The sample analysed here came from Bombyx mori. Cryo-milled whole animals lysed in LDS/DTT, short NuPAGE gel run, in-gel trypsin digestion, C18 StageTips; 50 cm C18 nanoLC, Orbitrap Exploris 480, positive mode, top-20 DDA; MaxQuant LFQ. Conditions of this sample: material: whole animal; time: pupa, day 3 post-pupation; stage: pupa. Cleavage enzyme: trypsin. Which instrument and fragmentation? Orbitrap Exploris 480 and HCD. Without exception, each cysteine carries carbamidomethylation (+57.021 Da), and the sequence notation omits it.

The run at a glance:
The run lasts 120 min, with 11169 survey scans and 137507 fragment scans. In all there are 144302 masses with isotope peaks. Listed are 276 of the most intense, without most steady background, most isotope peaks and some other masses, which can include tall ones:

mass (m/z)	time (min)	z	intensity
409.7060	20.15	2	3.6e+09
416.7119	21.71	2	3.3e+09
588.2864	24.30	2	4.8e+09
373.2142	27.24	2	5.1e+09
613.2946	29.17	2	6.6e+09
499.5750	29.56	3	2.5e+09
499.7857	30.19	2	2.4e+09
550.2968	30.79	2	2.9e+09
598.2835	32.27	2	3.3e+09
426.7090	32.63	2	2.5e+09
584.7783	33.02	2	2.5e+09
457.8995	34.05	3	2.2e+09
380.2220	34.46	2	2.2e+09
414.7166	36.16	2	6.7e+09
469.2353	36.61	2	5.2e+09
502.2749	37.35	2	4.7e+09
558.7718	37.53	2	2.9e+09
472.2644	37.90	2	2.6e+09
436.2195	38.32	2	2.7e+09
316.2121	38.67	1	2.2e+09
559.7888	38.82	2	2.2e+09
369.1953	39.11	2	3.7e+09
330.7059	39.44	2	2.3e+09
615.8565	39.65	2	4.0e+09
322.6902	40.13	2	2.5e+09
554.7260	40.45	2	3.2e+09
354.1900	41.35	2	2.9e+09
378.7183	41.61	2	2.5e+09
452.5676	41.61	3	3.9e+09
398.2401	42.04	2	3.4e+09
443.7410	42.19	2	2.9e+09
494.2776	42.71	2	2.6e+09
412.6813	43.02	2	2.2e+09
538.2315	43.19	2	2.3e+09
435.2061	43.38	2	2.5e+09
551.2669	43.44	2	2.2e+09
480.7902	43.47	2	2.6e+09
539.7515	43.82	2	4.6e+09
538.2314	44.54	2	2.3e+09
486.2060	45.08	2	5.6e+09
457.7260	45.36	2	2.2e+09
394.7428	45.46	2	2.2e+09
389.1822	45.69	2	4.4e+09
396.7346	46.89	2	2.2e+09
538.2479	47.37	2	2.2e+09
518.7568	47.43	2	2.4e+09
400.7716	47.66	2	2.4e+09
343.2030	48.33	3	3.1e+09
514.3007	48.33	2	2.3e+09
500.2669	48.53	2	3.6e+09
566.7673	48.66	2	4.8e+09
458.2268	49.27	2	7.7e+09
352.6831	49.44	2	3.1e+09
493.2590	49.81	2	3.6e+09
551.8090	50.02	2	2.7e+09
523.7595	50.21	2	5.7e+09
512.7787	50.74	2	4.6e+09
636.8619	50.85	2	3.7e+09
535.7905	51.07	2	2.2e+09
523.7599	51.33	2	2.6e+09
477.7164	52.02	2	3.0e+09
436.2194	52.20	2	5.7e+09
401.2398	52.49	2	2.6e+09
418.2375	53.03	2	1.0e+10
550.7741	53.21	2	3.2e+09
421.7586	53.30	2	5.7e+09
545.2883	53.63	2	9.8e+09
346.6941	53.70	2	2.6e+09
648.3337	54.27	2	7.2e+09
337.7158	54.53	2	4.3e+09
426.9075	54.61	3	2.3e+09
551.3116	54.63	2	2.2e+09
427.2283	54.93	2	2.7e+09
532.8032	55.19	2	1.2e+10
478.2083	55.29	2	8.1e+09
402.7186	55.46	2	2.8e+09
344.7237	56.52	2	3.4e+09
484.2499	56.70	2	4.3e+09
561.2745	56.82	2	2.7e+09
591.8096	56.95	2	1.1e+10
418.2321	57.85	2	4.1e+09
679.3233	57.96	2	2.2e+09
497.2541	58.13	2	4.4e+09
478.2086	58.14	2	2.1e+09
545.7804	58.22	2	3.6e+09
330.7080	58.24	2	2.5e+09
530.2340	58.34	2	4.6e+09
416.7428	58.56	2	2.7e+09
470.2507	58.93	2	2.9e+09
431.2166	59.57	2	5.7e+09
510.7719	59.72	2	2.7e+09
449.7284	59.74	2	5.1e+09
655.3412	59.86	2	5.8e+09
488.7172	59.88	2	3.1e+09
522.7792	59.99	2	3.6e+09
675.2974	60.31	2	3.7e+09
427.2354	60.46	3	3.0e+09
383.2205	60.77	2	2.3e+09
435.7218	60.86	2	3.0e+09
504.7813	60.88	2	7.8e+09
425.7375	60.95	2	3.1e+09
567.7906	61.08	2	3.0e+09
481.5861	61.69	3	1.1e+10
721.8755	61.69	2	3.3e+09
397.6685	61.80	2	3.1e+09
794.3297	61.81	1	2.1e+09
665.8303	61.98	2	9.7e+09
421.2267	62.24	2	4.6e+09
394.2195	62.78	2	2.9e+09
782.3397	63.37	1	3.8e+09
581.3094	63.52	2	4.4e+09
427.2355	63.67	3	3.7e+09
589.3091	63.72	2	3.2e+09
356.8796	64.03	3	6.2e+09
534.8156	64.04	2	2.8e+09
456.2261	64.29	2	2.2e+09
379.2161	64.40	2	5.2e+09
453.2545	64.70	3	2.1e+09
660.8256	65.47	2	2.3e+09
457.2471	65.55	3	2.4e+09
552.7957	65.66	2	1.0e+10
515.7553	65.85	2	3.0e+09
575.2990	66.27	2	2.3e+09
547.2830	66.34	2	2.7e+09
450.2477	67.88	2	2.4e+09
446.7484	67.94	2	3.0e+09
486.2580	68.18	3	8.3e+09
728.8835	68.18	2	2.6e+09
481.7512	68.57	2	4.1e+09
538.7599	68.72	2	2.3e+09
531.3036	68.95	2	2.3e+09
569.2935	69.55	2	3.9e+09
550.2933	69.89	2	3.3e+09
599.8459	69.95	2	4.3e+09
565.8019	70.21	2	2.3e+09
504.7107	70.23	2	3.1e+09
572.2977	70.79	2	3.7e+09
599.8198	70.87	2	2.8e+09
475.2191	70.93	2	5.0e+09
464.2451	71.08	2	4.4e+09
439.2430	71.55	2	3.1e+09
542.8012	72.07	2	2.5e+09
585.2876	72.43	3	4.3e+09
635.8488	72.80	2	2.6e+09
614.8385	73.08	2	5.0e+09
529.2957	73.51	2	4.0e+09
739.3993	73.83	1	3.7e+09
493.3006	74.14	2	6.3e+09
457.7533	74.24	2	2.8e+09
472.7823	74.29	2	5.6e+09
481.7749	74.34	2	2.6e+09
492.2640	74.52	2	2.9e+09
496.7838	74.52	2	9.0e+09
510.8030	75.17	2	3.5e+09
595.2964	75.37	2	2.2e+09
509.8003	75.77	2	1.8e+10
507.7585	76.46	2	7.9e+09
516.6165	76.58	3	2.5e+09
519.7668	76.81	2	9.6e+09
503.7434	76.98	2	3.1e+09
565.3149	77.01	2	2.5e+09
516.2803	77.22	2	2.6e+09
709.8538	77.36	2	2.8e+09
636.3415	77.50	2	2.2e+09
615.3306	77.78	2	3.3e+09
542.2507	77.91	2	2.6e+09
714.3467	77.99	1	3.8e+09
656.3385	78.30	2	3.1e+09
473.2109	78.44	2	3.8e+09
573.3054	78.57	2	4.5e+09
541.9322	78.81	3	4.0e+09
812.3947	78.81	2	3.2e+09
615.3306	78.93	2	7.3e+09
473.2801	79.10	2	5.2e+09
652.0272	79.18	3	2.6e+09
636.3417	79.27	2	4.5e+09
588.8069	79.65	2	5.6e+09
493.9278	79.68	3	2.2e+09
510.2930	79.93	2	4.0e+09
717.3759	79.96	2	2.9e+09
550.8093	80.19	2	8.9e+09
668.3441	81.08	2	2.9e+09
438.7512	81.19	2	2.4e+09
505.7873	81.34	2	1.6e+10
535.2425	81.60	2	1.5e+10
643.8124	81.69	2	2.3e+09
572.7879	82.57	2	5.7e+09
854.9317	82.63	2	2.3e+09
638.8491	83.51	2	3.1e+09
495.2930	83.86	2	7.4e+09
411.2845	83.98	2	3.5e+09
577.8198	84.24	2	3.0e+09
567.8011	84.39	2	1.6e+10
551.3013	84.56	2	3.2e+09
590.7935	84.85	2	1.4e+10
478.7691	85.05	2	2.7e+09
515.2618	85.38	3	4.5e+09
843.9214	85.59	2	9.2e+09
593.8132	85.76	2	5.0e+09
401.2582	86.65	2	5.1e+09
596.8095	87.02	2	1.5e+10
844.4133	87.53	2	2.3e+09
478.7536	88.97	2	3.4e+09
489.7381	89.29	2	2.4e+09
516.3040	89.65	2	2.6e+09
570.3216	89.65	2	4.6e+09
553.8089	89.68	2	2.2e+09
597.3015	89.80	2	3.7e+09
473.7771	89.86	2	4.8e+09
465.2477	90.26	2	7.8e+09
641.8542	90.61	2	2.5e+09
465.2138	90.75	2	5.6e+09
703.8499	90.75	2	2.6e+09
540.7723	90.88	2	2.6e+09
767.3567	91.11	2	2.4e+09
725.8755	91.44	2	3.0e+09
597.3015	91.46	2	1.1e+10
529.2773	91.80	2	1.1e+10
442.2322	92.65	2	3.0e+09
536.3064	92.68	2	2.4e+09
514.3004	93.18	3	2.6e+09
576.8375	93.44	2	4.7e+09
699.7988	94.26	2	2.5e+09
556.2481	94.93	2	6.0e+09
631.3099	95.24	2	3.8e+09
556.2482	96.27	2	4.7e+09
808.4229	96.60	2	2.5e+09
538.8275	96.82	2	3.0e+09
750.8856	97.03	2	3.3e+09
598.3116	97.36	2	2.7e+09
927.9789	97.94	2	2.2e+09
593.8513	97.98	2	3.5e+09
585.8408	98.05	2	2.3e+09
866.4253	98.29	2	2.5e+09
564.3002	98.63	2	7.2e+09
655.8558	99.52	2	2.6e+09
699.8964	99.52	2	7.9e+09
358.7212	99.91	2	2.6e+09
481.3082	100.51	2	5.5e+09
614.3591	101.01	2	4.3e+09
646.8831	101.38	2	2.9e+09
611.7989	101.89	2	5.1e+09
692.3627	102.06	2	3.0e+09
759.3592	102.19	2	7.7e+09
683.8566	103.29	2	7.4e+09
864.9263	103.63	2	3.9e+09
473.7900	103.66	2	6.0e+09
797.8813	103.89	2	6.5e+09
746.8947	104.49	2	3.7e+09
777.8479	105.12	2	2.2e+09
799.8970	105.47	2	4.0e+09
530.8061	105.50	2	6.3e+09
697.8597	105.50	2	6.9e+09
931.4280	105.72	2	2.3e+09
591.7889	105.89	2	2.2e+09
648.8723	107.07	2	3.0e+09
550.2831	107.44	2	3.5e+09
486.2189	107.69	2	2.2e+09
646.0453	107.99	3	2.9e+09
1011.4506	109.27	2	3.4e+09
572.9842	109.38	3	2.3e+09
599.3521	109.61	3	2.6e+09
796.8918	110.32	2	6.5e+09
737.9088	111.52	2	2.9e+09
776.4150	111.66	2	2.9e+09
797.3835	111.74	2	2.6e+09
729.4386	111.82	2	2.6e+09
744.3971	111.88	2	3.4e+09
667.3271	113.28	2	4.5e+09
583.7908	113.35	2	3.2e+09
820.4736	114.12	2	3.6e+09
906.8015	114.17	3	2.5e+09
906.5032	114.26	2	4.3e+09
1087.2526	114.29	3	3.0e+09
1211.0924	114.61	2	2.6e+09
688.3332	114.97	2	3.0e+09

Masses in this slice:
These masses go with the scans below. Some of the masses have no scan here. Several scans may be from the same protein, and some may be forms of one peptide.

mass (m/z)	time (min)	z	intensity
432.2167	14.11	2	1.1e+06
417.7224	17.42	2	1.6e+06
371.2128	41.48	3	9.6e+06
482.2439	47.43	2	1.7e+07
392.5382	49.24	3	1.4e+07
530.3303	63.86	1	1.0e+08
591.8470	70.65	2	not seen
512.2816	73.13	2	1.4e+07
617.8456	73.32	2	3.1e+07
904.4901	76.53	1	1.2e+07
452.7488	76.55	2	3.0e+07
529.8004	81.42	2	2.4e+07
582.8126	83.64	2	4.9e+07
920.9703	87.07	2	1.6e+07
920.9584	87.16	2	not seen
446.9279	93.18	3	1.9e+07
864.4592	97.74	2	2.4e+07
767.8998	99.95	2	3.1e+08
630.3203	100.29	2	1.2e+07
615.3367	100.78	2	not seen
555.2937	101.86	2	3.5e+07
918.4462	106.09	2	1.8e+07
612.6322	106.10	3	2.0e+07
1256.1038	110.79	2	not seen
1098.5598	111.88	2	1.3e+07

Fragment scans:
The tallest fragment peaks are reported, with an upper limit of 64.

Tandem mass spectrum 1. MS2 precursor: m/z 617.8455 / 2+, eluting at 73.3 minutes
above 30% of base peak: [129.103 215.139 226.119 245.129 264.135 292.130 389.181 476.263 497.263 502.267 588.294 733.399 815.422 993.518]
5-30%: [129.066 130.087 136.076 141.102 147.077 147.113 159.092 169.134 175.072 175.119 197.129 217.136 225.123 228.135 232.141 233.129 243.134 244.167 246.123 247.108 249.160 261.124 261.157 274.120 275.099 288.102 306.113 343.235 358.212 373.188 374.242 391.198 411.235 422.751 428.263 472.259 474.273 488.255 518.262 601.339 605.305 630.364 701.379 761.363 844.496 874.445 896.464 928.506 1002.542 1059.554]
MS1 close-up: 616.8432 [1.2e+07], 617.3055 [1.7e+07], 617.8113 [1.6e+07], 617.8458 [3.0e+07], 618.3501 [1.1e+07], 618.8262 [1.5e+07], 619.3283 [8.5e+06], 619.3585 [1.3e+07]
Assignments:
mz,ion
215.139,y2+ +PV
343.235,y3+ +K
844.496,y7+
422.751,y7++
292.130,b2+ +QY
391.198,b3+ +V
488.255,b4+ +P
197.129,y2-H2O+
274.120,b2-H2O+
373.188,b3-H2O+
761.363,b6-H2O+
874.445,b7-H2O+
1002.542,b8-H2O+
502.267,b8-NH3++
264.135,a2+
389.181,int(PQY)
630.364,int(PQYIK)
136.076,Y immonium
Leading candidate: QYVPQYIKPV
Probability: 0.85
Close rivals: none of these [0.15]
Likely co-fragmented peptide: SSMLNICPVGR [z=2] - b2+ 175.072, y1+ 175.119, y2+ 232.141, b3+ 306.113, y4+ 428.263, y5+ 588.294, y6+ 701.379, y7+ 815.422, y8+ 928.506, y9+ 1059.554

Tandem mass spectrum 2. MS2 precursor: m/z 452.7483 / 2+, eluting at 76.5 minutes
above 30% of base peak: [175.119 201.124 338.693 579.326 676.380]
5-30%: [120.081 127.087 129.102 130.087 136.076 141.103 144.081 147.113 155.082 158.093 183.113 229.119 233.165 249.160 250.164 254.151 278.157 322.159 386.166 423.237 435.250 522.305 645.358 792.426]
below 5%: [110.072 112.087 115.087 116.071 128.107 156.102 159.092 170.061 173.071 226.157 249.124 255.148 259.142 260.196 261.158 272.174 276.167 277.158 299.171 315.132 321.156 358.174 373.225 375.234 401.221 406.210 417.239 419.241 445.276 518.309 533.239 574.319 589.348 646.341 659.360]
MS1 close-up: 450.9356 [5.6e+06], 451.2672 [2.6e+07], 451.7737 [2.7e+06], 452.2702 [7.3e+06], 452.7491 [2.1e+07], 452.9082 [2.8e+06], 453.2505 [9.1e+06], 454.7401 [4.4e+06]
Assignments:
mz,ion
175.119,y1+ +R
276.167,y2+ +T
423.237,y3+ +F
522.305,y4+ +V
579.326,y5+ +G
676.380,y6+ +P
338.693,y6++
229.119,b2+ +DL
158.093,y1-NH3+
259.142,y2-NH3+
406.210,y3-NH3+
201.124,a2+
127.087,int(PG-CO)
155.082,int(PG)
249.124,int(FT)
254.151,int(PGV)
401.221,int(PGVF)
112.087,R-NH3 immonium
120.081,F immonium
Leading candidate: DLPGVFTR
Probability: 0.98
Close rivals: none close

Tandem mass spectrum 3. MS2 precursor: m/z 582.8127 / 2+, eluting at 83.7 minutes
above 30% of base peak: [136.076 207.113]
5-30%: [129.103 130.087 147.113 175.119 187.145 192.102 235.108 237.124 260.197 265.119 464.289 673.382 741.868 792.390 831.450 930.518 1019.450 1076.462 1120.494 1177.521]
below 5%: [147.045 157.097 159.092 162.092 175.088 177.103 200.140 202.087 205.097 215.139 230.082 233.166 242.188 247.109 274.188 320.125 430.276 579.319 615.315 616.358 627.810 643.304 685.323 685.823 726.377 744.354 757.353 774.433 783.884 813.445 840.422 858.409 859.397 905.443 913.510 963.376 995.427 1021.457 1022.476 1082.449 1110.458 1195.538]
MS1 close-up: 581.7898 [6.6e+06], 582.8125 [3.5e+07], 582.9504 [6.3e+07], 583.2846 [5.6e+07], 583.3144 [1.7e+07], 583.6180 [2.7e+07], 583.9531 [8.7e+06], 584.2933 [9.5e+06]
Assignments:
mz,ion
175.119,y1+ +R
274.188,y2+ +V
430.276,y4+ +GV
616.358,y5+ +W
673.382,y6+ +G
774.433,y7+ +T
831.450,y8+ +G
930.518,y9+ +V
235.108,b2+ +SF
813.445,y8-H2O+
207.113,a2+
159.092,W immonium
Leading candidate: SFVGTGWGVVR
Probability: 0.99
Close rivals: none close
Likely co-fragmented peptide: YTLDREENFDGFLK [z=3] - y1+ 147.113, y2+ 260.197, b2+ 265.119, y4+ 464.289, y5+ 579.319, y7+ 840.422, b8+ 1021.457

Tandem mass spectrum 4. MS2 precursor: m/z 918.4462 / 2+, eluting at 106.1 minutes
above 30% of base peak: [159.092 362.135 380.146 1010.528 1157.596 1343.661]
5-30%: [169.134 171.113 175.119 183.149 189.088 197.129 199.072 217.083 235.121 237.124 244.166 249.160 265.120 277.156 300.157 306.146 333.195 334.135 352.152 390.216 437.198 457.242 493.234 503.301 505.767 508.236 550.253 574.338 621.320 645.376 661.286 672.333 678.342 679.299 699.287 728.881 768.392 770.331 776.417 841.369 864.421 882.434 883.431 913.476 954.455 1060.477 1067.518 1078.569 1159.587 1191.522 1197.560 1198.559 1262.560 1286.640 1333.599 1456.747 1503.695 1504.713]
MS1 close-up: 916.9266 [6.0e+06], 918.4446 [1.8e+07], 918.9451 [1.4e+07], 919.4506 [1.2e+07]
Assignments:
mz,ion
333.195,y2+ +WK
390.216,y3+ +G
503.301,y4+ +L
574.338,y5+ +A
645.376,y6+ +A
776.417,y7+ +M
913.476,y8+ +H
457.242,y8++
1010.528,y9+ +P
505.767,y9++
1157.596,y10+ +F
1286.640,y11+ +E
1343.661,y12+ +G
672.333,y12++
1456.747,y13+ +L
728.881,y13++
217.083,b2+ +DT
380.146,b3+ +Y
493.234,b4+ +L
550.253,b5+ +G
679.299,b6+ +E
1060.477,b9+ +FPH
1191.522,b10+ +M
1262.560,b11+ +A
1333.599,b12+ +A
1503.695,b14+ +LG
199.072,b2-H2O+
362.135,b3-H2O+
661.286,b6-H2O+
189.088,a2+
352.152,a3+
171.113,int(LG)
235.121,int(PH)
237.124,int(TY-CO)
249.160,int(YL-CO)
265.120,int(TY)
277.156,int(YL)
300.157,int(LGE)
437.198,int(PHMA)
508.236,int(PHMAA)
621.320,int(PHMAAL)
159.092,W immonium
Leading candidate: DTYLGEFPHMAALGWK
Probability: 0.99
Close rivals: none close

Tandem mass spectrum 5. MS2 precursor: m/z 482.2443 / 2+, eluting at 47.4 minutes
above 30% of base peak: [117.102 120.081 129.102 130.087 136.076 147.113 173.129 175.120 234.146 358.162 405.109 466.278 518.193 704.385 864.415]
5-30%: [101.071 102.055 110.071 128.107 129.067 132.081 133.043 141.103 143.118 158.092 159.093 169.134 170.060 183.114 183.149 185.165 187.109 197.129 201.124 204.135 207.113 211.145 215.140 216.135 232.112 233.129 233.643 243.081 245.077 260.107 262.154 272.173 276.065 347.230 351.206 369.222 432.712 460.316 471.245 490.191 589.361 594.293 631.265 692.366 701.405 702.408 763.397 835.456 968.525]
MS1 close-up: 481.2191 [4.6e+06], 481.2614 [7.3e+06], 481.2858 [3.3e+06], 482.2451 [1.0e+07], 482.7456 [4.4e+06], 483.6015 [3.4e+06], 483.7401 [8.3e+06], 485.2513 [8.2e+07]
Assignments:
mz,ion
147.113,y1+ +K
234.146,y2+ +S
347.230,y3+ +L
460.316,y4+ +L
589.361,y5+ +E
704.385,y6+ +D
864.415,y7+ +C
432.712,y7++
260.107,b2+ +VC
129.102,y1-H2O+
130.087,y1-NH3+
216.135,y2-H2O+
232.112,a2+
358.162,int(DEL)
405.109,int(CDE)
471.245,int(DELL)
518.193,int(CDEL)
102.055,E immonium
133.043,C(cam) immonium
Leading candidate: VCDELLSK
Probability: 0.99
Close rivals: none close

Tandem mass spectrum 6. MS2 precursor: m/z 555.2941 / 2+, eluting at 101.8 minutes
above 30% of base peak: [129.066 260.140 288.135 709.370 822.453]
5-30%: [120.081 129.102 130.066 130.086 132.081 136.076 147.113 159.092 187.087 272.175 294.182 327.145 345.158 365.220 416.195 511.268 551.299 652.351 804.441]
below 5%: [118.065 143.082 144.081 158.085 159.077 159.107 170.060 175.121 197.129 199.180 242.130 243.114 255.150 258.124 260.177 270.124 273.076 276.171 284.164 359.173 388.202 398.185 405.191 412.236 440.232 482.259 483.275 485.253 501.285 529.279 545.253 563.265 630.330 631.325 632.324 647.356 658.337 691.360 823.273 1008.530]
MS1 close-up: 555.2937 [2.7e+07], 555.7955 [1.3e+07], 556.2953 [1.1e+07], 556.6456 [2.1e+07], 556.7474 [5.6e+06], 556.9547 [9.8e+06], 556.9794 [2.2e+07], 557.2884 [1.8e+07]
Assignments:
mz,ion
147.113,y1+ +K
294.182,y2+ +F
365.220,y3+ +A
551.299,y4+ +W
652.351,y5+ +T
709.370,y6+ +G
822.453,y7+ +L
1008.530,y8+ +W
288.135,b2+ +TW
129.102,y1-H2O+
130.086,y1-NH3+
276.171,y2-H2O+
691.360,y6-H2O+
804.441,y7-H2O+
270.124,b2-H2O+
440.232,b4-H2O+
260.140,a2+
159.077,int(GT)
258.124,int(WA)
327.145,int(GTW-H2O)
345.158,int(GTW)
359.173,int(TWA)
405.191,int(WAF)
416.195,int(GTWA)
120.081,F immonium
159.092,W immonium
Leading candidate: TWLGTWAFK
Probability: 0.99
Close rivals: none close

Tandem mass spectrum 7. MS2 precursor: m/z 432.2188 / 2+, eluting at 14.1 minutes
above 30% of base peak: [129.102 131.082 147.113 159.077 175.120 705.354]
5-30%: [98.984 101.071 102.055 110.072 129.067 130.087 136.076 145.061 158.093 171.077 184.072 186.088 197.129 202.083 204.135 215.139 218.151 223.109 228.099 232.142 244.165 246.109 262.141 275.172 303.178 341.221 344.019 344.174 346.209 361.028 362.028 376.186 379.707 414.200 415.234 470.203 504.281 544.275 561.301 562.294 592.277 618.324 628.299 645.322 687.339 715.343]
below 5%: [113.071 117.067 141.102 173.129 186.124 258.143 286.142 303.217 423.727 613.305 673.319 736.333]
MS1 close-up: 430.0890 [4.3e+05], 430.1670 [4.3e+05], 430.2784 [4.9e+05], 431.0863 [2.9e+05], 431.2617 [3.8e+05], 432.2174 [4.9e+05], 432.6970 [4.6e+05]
Assignments: nothing assigned
Leading candidate: no peptide assigned

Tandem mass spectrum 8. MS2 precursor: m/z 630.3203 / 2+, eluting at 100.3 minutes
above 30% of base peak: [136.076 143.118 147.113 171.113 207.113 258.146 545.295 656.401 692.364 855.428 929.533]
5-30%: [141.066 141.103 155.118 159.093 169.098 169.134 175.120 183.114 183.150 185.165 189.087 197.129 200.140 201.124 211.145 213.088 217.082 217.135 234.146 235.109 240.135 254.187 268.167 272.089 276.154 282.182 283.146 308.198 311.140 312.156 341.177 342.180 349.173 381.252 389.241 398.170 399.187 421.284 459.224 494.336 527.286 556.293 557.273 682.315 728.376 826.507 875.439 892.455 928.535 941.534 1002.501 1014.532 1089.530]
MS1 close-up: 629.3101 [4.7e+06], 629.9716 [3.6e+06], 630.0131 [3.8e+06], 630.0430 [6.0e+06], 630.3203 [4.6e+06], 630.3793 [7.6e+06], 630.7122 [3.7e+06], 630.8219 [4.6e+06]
Assignments:
mz,ion
147.113,y1+ +K
234.146,y2+ +S
349.173,y3+ +D
545.295,y5+ +PV
692.364,y6+ +F
855.428,y7+ +Y
1002.501,y8+ +F
1089.530,y9+ +S
171.113,b2+ +GL
258.146,b3+ +S
527.286,y5-H2O+
240.135,b3-H2O+
143.118,a2+
169.134,int(PV-CO)
183.114,int(LS-H2O)
197.129,int(PV)
201.124,int(LS)
207.113,int(SF-CO)
235.109,int(SF)
283.146,int(FY-CO)
311.140,int(FY)
312.156,int(PVD)
398.170,int(SFY)
399.187,int(PVDS)
459.224,int(FPVD)
136.076,Y immonium
Leading candidate: GLSFYFPVDSK
Probability: 0.99
Close rivals: none close

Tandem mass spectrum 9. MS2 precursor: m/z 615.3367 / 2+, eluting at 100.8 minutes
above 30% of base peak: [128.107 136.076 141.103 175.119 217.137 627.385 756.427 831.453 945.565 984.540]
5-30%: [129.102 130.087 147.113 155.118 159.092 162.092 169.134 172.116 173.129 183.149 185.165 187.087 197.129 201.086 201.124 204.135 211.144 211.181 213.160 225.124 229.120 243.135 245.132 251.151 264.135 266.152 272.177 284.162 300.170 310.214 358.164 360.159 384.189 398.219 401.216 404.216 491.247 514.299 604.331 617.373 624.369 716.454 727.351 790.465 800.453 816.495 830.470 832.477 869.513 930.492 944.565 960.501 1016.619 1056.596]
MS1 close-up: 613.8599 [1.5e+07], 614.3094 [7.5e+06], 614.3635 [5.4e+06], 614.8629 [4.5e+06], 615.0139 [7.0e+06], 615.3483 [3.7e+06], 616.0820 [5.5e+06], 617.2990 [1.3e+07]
Assignments:
mz,ion
175.119,y1+ +R
401.216,y3+ +PE
514.299,y4+ +I
627.385,y5+ +I
756.427,y6+ +E
869.513,y7+ +L
984.540,y8+ +D
245.132,b2+ +ML
360.159,b3+ +D
384.189,y3-NH3+
217.137,a2+
358.164,int(DLE)
Leading candidate: MLDLEIIPER selected as M+1
Probability: 0.99
Close rivals: none close

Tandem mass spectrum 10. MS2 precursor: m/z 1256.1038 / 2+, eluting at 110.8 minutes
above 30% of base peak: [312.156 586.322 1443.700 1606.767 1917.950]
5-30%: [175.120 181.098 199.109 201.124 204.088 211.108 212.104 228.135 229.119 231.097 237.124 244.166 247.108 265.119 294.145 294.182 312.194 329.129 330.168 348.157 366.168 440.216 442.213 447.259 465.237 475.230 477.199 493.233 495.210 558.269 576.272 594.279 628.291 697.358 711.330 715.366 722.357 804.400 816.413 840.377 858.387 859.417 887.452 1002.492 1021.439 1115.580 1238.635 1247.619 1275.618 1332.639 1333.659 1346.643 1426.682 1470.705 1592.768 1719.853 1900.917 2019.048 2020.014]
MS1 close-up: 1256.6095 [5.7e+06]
Assignments:
mz,ion
586.322,y5+
715.366,y6+ +E
816.413,y7+ +T
1002.492,y8+ +W
1115.580,y9+ +L
1275.618,y10+ +C
1346.643,y11+ +A
1443.700,y12+ +P
722.357,y12++
1606.767,y13+ +Y
1719.853,y14+ +L
1917.950,y16+ +PT
229.119,b2+ +EV
330.168,b3+ +T
493.233,b4+ +Y
594.279,b5+ +T
697.358,y6-H2O+
1426.682,y12-NH3+
1900.917,y16-NH3+
211.108,b2-H2O+
312.156,b3-H2O+
576.272,b5-H2O+
887.452,b8-H2O+
201.124,a2+
465.237,a4+
181.098,int(TP-H2O)
199.109,int(TP)
212.104,int(PN)
228.135,int(NL)
231.097,int(TE)
237.124,int(TY-CO)
247.108,int(TY-H2O)
265.119,int(TY)
294.182,int(PTL-H2O)
312.194,int(PTL)
329.129,int(PAC)
348.157,int(TYT-H2O)
366.168,int(TYT)
440.216,int(PNLD)
442.213,int(PACL)
628.291,int(PACLW)
Leading candidate: EVTYTPTLYPACLWTEPNLDK
Probability: 0.90
Close rivals: none close

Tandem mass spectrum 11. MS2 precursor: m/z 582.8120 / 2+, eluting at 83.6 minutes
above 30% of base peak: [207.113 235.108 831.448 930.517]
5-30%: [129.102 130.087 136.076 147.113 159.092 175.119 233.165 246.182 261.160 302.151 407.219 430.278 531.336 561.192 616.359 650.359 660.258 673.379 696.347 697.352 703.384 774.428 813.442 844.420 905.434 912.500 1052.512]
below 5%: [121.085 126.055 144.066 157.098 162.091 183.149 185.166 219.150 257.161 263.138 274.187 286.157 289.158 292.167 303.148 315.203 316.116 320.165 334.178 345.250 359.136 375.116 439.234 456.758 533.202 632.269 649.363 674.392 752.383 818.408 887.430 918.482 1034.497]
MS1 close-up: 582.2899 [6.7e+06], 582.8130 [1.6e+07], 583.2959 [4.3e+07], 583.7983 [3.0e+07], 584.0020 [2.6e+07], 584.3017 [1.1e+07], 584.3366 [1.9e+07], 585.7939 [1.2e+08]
Same precursor as scan 3 and at about the same time. Recurring here: that scan's y1+, y2+, y4+, y5+, y6+, y7+, y8+ and y9+.
Assignments:
mz,ion
175.119,y1+ +R
274.187,y2+ +V
430.278,y4+ +GV
616.359,y5+ +W
673.379,y6+ +G
774.428,y7+ +T
831.448,y8+ +G
930.517,y9+ +V
235.108,b2+ +SF
334.178,b3+ +V
257.161,y2-NH3+
813.442,y8-H2O+
407.219,y8-H2O++
912.500,y9-H2O+
456.758,y9-H2O++
207.113,a2+
129.102,int(VG-CO)
157.098,int(VG)
159.092,W immonium
Leading candidate: SFVGTGWGVVR
Probability: 0.99
Close rivals: none close

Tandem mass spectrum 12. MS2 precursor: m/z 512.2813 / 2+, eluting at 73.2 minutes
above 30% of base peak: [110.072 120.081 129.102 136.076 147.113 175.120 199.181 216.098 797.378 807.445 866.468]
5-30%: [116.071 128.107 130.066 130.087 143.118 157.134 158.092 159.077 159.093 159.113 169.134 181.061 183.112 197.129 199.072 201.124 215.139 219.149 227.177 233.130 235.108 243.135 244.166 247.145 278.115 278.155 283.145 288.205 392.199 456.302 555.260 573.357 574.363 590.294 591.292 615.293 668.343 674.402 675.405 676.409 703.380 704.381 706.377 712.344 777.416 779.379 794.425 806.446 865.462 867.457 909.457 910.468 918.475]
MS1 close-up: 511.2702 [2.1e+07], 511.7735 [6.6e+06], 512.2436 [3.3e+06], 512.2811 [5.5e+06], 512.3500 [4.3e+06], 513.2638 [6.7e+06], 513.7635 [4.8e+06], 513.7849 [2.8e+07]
Assignments:
mz,ion
147.113,y1+ +K
278.155,y2+ +M
392.199,y3+ +N
555.260,y4+ +Y
668.343,y5+ +I
797.378,y6+ +E
910.468,y7+ +I
227.177,b2+ +II
129.102,y1-H2O+
130.087,y1-NH3+
779.379,y6-H2O+
199.181,a2+
136.076,Y immonium
Leading candidate: IIEIYNMK
Probability: 0.98
Close rivals: none close

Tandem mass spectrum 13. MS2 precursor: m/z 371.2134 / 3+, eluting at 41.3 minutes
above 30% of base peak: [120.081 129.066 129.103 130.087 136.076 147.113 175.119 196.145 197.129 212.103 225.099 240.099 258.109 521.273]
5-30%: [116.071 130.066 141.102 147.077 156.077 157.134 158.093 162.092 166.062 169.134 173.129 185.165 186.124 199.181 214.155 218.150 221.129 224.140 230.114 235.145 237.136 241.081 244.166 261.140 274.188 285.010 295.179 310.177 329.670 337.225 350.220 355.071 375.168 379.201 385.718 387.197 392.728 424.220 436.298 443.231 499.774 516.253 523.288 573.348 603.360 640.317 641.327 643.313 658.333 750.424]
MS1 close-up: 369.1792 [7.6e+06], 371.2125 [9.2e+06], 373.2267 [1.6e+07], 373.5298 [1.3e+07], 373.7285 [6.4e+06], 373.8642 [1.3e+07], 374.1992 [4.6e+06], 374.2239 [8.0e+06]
Assignments:
mz,ion
147.113,y1+ +K
310.177,y2+ +Y
424.220,y3+ +N
521.273,y4+ +P
261.140,y4++
658.333,y5+ +H
329.670,y5++
379.201,y6++ +V
129.103,y1-H2O+
130.087,y1-NH3+
147.077,y2-NH3++
224.140,b2-H2O+
337.225,b3-H2O+
573.348,b5-H2O+
392.728,b7-H2O++
214.155,a2+
350.220,int(IVH)
375.168,int(PNY)
136.076,Y immonium
Leading candidate: QIIVHPNYK
Probability: 0.99
Close rivals: none close

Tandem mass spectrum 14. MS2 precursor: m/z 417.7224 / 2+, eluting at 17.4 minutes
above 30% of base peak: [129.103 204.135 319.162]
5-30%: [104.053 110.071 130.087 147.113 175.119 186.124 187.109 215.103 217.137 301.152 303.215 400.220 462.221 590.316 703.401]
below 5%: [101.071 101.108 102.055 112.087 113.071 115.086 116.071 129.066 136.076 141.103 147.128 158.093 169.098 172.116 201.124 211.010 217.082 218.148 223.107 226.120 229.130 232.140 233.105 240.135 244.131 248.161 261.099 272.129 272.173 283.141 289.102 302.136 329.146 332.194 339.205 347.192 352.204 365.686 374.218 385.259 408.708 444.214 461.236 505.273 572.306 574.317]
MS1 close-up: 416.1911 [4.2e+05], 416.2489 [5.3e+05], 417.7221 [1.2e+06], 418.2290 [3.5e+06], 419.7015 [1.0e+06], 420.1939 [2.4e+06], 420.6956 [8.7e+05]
Assignments: nothing assigned
Leading candidate: none found

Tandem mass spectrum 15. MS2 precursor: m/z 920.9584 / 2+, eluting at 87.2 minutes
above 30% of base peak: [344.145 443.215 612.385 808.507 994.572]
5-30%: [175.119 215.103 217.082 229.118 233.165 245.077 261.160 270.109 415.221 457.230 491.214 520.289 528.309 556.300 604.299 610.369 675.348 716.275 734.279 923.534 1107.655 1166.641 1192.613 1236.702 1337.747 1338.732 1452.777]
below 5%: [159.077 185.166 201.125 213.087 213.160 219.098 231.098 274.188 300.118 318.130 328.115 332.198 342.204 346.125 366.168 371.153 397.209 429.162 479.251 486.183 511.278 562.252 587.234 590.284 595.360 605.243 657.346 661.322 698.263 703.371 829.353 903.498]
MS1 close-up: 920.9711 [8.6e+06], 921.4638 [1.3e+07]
Assignments:
mz,ion
175.119,y1+ +R
274.188,y2+ +V
612.385,y5+ +PQI
808.507,y7+ +PV
923.534,y8+ +D
994.572,y9+ +A
1107.655,y10+ +L
1236.702,y11+ +E
1337.747,y12+ +T
1452.777,y13+ +D
159.077,b2+ +AS
605.243,b6+
595.360,y5-NH3+
270.109,b3-H2O+
371.153,b4-H2O+
486.183,b5-H2O+
587.234,b6-H2O+
716.275,b7-H2O+
829.353,b8-H2O+
185.166,int(IV-CO)
213.087,int(DP)
213.160,int(IV)
217.082,int(SE)
231.098,int(ET)
300.118,int(SET-H2O)
318.130,int(SET)
328.115,int(ETD-H2O)
346.125,int(ETD)
397.209,int(LADP)
415.221,int(TELA)
Leading candidate: ASETDTELADPVPQIVR
Probability: 0.90
Close rivals: none close

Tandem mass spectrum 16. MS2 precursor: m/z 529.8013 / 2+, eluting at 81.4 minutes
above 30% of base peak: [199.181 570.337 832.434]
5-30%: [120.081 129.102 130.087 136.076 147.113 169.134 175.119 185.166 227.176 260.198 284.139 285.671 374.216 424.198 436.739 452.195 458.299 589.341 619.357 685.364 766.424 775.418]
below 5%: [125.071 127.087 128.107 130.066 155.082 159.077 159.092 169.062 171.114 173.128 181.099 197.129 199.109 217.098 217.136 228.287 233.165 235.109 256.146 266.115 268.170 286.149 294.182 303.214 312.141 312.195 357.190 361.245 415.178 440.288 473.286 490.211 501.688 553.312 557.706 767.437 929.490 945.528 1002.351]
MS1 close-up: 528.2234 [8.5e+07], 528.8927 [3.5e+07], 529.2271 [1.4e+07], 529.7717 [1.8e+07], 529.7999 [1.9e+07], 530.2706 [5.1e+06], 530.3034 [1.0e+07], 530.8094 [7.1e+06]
Assignments:
mz,ion
175.119,y1+ +R
374.216,y3+ +AQ
473.286,y4+ +V
570.337,y5+ +P
285.671,y5++
685.364,y6+ +D
832.434,y7+ +F
227.176,b2+ +LI
286.149,y2-NH3+
357.190,y3-NH3+
553.312,y5-NH3+
199.181,a2+
169.134,int(PV-CO)
171.114,int(VA)
197.129,int(PV)
120.081,F immonium
Leading candidate: LIFDPVAQR
Probability: 0.90
Close rivals: none close

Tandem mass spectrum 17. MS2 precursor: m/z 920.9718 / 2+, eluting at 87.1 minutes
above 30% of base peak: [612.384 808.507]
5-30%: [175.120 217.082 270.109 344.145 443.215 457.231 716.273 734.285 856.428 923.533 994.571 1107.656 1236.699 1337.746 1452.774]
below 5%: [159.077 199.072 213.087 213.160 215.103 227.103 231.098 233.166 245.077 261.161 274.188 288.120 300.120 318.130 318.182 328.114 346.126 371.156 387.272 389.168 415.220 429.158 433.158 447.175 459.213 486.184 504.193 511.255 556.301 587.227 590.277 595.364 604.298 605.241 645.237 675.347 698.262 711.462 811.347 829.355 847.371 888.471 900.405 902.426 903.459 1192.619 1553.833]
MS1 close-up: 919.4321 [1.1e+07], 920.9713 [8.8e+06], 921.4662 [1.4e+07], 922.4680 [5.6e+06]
Same precursor as scan 15 and at about the same time. Recurring here: scan 15's y5+, y7+, y8+, y9+, y10+, y11+, y12+ and y13+.
Assignments:
mz,ion
175.120,y1+ +R
274.188,y2+ +V
387.272,y3+ +I
612.384,y5+ +PQ
808.507,y7+ +PV
923.533,y8+ +D
994.571,y9+ +A
1107.656,y10+ +L
1236.699,y11+ +E
1337.746,y12+ +T
1452.774,y13+ +D
1553.833,y14+ +T
159.077,b2+ +AS
288.120,b3+ +E
389.168,b4+ +T
504.193,b5+ +D
605.241,b6+ +T
734.285,b7+ +E
847.371,b8+ +L
595.364,y5-NH3+
270.109,b3-H2O+
371.156,b4-H2O+
486.184,b5-H2O+
587.227,b6-H2O+
716.273,b7-H2O+
829.355,b8-H2O+
900.405,b9-H2O+
199.072,int(SE-H2O)
213.087,int(DP)
213.160,int(IV)
217.082,int(SE)
231.098,int(ET)
300.120,int(SET-H2O)
318.130,int(SET)
328.114,int(ETD-H2O)
346.126,int(ETD)
415.220,int(TELA)
433.158,int(SETD)
447.175,int(ETDT)
459.213,int(DTEL)
Leading candidate: ASETDTELADPVPQIVR
Probability: 0.99
Close rivals: none close

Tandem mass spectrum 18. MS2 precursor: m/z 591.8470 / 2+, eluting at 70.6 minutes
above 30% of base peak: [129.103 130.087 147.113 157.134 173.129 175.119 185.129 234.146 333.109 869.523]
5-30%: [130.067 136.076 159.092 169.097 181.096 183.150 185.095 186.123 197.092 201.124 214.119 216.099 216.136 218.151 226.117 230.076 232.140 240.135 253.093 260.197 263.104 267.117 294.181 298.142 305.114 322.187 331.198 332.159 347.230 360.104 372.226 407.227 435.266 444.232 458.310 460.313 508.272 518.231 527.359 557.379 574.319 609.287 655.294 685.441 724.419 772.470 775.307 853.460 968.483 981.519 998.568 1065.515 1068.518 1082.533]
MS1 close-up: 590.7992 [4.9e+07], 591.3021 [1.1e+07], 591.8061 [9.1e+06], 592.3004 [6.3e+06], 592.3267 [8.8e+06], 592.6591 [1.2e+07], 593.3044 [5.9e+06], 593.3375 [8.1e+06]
Assignments:
mz,ion
175.119,y1+ +R
458.310,y4+ +ALV
557.379,y5+ +V
685.441,y6+ +Q
772.470,y7+ +S
869.523,y8+ +P
435.266,y8++
998.568,y9+ +E
185.129,b2+ +AL
609.287,b6-NH3+
157.134,a2+
Leading candidate: ALEPSQVALVR
Probability: 0.99
Close rivals: none close

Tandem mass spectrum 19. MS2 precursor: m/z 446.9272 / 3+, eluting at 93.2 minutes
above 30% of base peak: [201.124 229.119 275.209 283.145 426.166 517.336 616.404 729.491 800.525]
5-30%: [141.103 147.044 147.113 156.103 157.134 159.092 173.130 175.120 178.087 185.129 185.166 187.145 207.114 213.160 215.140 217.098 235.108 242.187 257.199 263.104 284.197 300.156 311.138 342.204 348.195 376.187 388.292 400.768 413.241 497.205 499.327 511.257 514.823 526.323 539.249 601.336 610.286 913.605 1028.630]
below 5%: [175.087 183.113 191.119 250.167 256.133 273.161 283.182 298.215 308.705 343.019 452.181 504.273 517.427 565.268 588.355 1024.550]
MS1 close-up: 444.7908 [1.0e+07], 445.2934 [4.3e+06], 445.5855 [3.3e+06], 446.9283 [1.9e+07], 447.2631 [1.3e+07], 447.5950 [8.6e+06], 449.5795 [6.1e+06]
Assignments:
mz,ion
147.113,y1+ +K
275.209,y2+ +K
388.292,y3+ +L
517.336,y4+ +E
616.404,y5+ +V
308.705,y5++
729.491,y6+ +L
800.525,y7+ +A
400.768,y7++
913.605,y8+ +I
1028.630,y9+ +D
514.823,y9++
588.355,y10++ +F
311.138,b2+ +YF
426.166,b3+ +D
539.249,b4+ +I
610.286,b5+ +A
257.199,y2-H2O+
499.327,y4-H2O+
250.167,y4-H2O++
283.145,a2+
511.257,a4+
157.134,int(IA-CO)
185.129,int(IA)
185.166,int(LV-CO)
201.124,int(DI-CO)
213.160,int(LV)
229.119,int(DI)
235.108,int(FD-CO)
242.187,int(LK)
263.104,int(FD)
284.197,int(ALV)
298.215,int(IAL)
300.156,int(DIA)
342.204,int(LVE)
376.187,int(FDI)
413.241,int(DIAL)
Leading candidate: YFDIALVELKK
Probability: 0.99
Close rivals: none close

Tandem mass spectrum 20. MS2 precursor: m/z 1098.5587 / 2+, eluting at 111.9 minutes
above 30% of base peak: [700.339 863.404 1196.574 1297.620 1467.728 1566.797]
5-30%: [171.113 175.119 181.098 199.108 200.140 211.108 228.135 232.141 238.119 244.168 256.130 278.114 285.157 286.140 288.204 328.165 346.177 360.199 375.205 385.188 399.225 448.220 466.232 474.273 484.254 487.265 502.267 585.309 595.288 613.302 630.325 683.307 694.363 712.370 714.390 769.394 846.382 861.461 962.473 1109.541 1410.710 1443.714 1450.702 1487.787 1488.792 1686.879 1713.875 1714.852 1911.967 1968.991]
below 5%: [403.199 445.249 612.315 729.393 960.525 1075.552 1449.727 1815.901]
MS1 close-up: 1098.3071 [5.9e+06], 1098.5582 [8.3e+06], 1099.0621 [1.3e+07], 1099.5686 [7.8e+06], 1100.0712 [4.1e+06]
Assignments:
mz,ion
175.119,y1+ +R
232.141,y2+ +G
360.199,y3+ +Q
700.339,y6+ +PNE
863.404,y7+ +Y
962.473,y8+ +V
1109.541,y9+ +F
1196.574,y10+ +S
1297.620,y11+ +T
1410.710,y12+ +L
1467.728,y13+ +G
1566.797,y14+ +V
1713.875,y15+ +F
1911.967,y17+ +PT
1968.991,y18+ +G
228.135,b2+ +NL
285.157,b3+ +G
630.325,b6+ +PTF
729.393,b7+ +V
683.307,y6-NH3+
846.382,y7-NH3+
1449.727,y13-H2O+
1450.702,y13-NH3+
211.108,b2-NH3+
466.232,b5-NH3+
612.315,b6-H2O+
613.302,b6-NH3+
712.370,b7-NH3+
769.394,b8-NH3+
200.140,a2+
171.113,int(LG)
181.098,int(PT-H2O)
199.108,int(PT)
238.119,int(GPT-H2O)
256.130,int(GPT)
328.165,int(PTF-H2O)
346.177,int(PTF)
403.199,int(GPTF)
445.249,int(PTFV)
502.267,int(PTFVG)
Leading candidate: NLGPTFVGLTSFVYPNEQGR
Probability: 0.99
Close rivals: none close

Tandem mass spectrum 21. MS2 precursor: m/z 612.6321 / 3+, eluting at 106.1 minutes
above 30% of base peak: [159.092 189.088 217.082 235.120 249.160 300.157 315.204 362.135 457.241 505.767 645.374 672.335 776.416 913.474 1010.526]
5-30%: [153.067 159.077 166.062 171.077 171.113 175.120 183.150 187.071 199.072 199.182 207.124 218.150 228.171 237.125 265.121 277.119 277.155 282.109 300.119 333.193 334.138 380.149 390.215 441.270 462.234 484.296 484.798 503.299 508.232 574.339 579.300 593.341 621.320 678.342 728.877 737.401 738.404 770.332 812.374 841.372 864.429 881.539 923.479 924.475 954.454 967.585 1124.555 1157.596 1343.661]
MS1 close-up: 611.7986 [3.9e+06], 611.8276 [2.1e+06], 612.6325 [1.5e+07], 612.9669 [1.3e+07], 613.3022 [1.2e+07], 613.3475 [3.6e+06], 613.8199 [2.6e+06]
Same neutral mass as scan 4, in a different charge state and at about the same time. The peaks in common include scan 4's y8+, y8++, y9+, y9++, y10+, y12+, y12++ and y13++.
Assignments:
mz,ion
333.193,y2+ +WK
390.215,y3+ +G
503.299,y4+ +L
574.339,y5+ +A
645.374,y6+ +A
776.416,y7+ +M
913.474,y8+ +H
457.241,y8++
1010.526,y9+ +P
505.767,y9++
1157.596,y10+ +F
579.300,y10++
1343.661,y12+ +GE
672.335,y12++
728.877,y13++ +L
217.082,b2+ +DT
380.149,b3+ +Y
199.072,b2-H2O+
362.135,b3-H2O+
189.088,a2+
159.077,int(GE-CO)
171.113,int(LG)
187.071,int(GE)
207.124,int(PH-CO)
235.120,int(PH)
237.125,int(TY-CO)
249.160,int(YL-CO)
265.121,int(TY)
277.119,int(EF)
277.155,int(YL)
300.157,int(LGE)
334.138,int(GEF)
508.232,int(PHMAA)
621.320,int(PHMAAL)
159.092,W immonium
Leading candidate: DTYLGEFPHMAALGWK
Probability: 0.99
Close rivals: none close

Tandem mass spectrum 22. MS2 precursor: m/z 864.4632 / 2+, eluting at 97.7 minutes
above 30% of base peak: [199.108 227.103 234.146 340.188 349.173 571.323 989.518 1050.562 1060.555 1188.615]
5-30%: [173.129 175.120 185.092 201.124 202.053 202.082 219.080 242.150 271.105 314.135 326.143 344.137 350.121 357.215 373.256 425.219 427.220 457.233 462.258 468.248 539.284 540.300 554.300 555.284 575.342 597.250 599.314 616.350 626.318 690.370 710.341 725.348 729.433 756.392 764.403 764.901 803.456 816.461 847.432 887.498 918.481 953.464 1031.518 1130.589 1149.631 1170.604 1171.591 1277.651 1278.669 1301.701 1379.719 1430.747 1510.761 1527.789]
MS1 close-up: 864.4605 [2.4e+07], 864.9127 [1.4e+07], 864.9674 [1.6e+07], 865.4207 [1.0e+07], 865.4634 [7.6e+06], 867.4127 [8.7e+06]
Assignments:
mz,ion
234.146,y2+ +SK
349.173,y3+ +D
462.258,y4+ +I
575.342,y5+ +L
690.370,y6+ +D
803.456,y7+ +L
918.481,y8+ +D
989.518,y9+ +A
1060.555,y10+ +A
1188.615,y11+ +Q
1301.701,y12+ +L
1430.747,y13+ +E
1527.789,y14+ +P
764.403,y14++
201.124,b2+ +IS
427.220,b4+ +PE
540.300,b5+ +L
1170.604,y11-H2O+
1171.591,y11-NH3+
1510.761,y14-NH3+
173.129,a2+
314.135,int(SPE)
340.188,int(PEL)
457.233,int(DLDL)
468.248,int(PELQ)
539.284,int(PELQA)
764.901,y14++ isotope
Leading candidate: ISPELQAADLDLIDSK
Probability: 0.90
Close rivals: none close
Likely co-fragmented peptide: AM[Oxidation]MTEVYASIQDVVR [z=2] - y1+ 175.120, b2+ 219.080, b3+ 350.121, y3+ 373.256, y6+ 729.433, y7+ 816.461, y8+ 887.498, y9+ 1050.562, y10+ 1149.631, y11+ 1278.669, y12+ 1379.719

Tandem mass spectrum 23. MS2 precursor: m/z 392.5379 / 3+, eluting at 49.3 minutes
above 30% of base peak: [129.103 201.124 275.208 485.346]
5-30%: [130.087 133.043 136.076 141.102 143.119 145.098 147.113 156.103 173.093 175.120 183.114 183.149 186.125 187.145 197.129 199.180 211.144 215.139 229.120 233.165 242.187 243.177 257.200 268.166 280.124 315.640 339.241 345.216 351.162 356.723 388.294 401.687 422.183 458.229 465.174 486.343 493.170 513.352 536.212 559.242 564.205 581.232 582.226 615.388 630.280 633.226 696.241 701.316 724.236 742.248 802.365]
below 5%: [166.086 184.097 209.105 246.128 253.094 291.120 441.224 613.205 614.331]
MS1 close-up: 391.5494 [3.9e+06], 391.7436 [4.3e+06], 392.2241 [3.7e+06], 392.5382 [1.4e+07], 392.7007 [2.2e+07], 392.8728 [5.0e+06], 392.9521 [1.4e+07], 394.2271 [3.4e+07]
Assignments:
mz,ion
175.120,y1+ +R
422.183,y3+ +CS
559.242,y4+ +H
280.124,y4++
630.280,y5+ +A
315.640,y5++
701.316,y6+ +A
351.162,y6++
802.365,y7+ +T
401.687,y7++
458.229,y8++ +L
233.165,a2+
133.043,C(cam) immonium
Leading candidate: FLLTAAHCSR
Probability: 0.99
Close rivals: none close

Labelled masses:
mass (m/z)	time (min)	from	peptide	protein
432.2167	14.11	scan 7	not assigned	-
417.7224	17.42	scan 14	not assigned	-
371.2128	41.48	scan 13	QIIVHPNYK	Peptidase S1 domain-containing protein (A0A8R2DK30)
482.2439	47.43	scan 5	VCDELLSK	Peptidase S1 domain-containing protein (A0A8R2DK30)
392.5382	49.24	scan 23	FLLTAAHCSR	Peptidase S1 domain-containing protein (A0A8R2DK30)
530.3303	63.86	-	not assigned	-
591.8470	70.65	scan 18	ALEPSQVALVR	Uncharacterized protein (A0A8R2C9Z5)
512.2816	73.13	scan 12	IIEIYNMK	Uncharacterized protein (A0A8R2C9Z5)
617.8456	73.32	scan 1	QYVPQYIKPV	Peptidase S1 domain-containing protein (A0A8R2DK30)
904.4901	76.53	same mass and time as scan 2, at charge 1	DLPGVFTR	Peptidase S1 domain-containing protein (A0A8R2DK30)
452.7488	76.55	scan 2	DLPGVFTR	Peptidase S1 domain-containing protein (A0A8R2DK30)
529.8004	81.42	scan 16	LIFDPVAQR	Uncharacterized protein (A0A8R2C9Z5)
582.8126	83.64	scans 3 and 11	SFVGTGWGVVR	Peptidase S1 domain-containing protein (A0A8R2DK30)
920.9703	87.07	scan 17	ASETDTELADPVPQIVR	Peptidase S1 domain-containing protein (A0A8R2DK30)
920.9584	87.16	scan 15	ASETDTELADPVPQIVR	Peptidase S1 domain-containing protein (A0A8R2DK30)
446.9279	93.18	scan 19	YFDIALVELKK	Peptidase S1 domain-containing protein (A0A8R2DK30)
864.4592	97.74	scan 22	ISPELQAADLDLIDSK	Peptidase S1 domain-containing protein (A0A8R2DK30)
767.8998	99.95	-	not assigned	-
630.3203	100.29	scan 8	GLSFYFPVDSK	Uncharacterized protein (A0A8R2C9Z5)
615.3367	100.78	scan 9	MLDLEIIPER selected as M+1	Uncharacterized protein (A0A8R2C9Z5)
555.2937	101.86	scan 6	TWLGTWAFK	Peptidase S1 domain-containing protein (A0A8R2DK30)
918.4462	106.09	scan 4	DTYLGEFPHMAALGWK	Peptidase S1 domain-containing protein (A0A8R2DK30)
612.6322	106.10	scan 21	DTYLGEFPHMAALGWK	Peptidase S1 domain-containing protein (A0A8R2DK30)
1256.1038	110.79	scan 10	EVTYTPTLYPACLWTEPNLDK	Peptidase S1 domain-containing protein (A0A8R2DK30)
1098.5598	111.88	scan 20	NLGPTFVGLTSFVYPNEQGR	Peptidase S1 domain-containing protein (A0A8R2DK30)

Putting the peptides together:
- Scans 1, 2, 3, 4, 5, 6, 10, 11, 13, 15, 17, 19, 20, 21, 22 and 23: 13 peptides of Peptidase S1 domain-containing protein (A0A8R2DK30). These scans cover residues 183-207, 217-243, 248-267, 292-300, 305-336, 340-350, 356-379, 443-450 and 469-478 of its 478 residues.
- Scans 8, 9, 12, 16 and 18: 5 peptides of Uncharacterized protein (A0A8R2C9Z5). These scans cover residues 1-10, 67-75, 78-85, 133-143 and 232-242 of its 430 residues.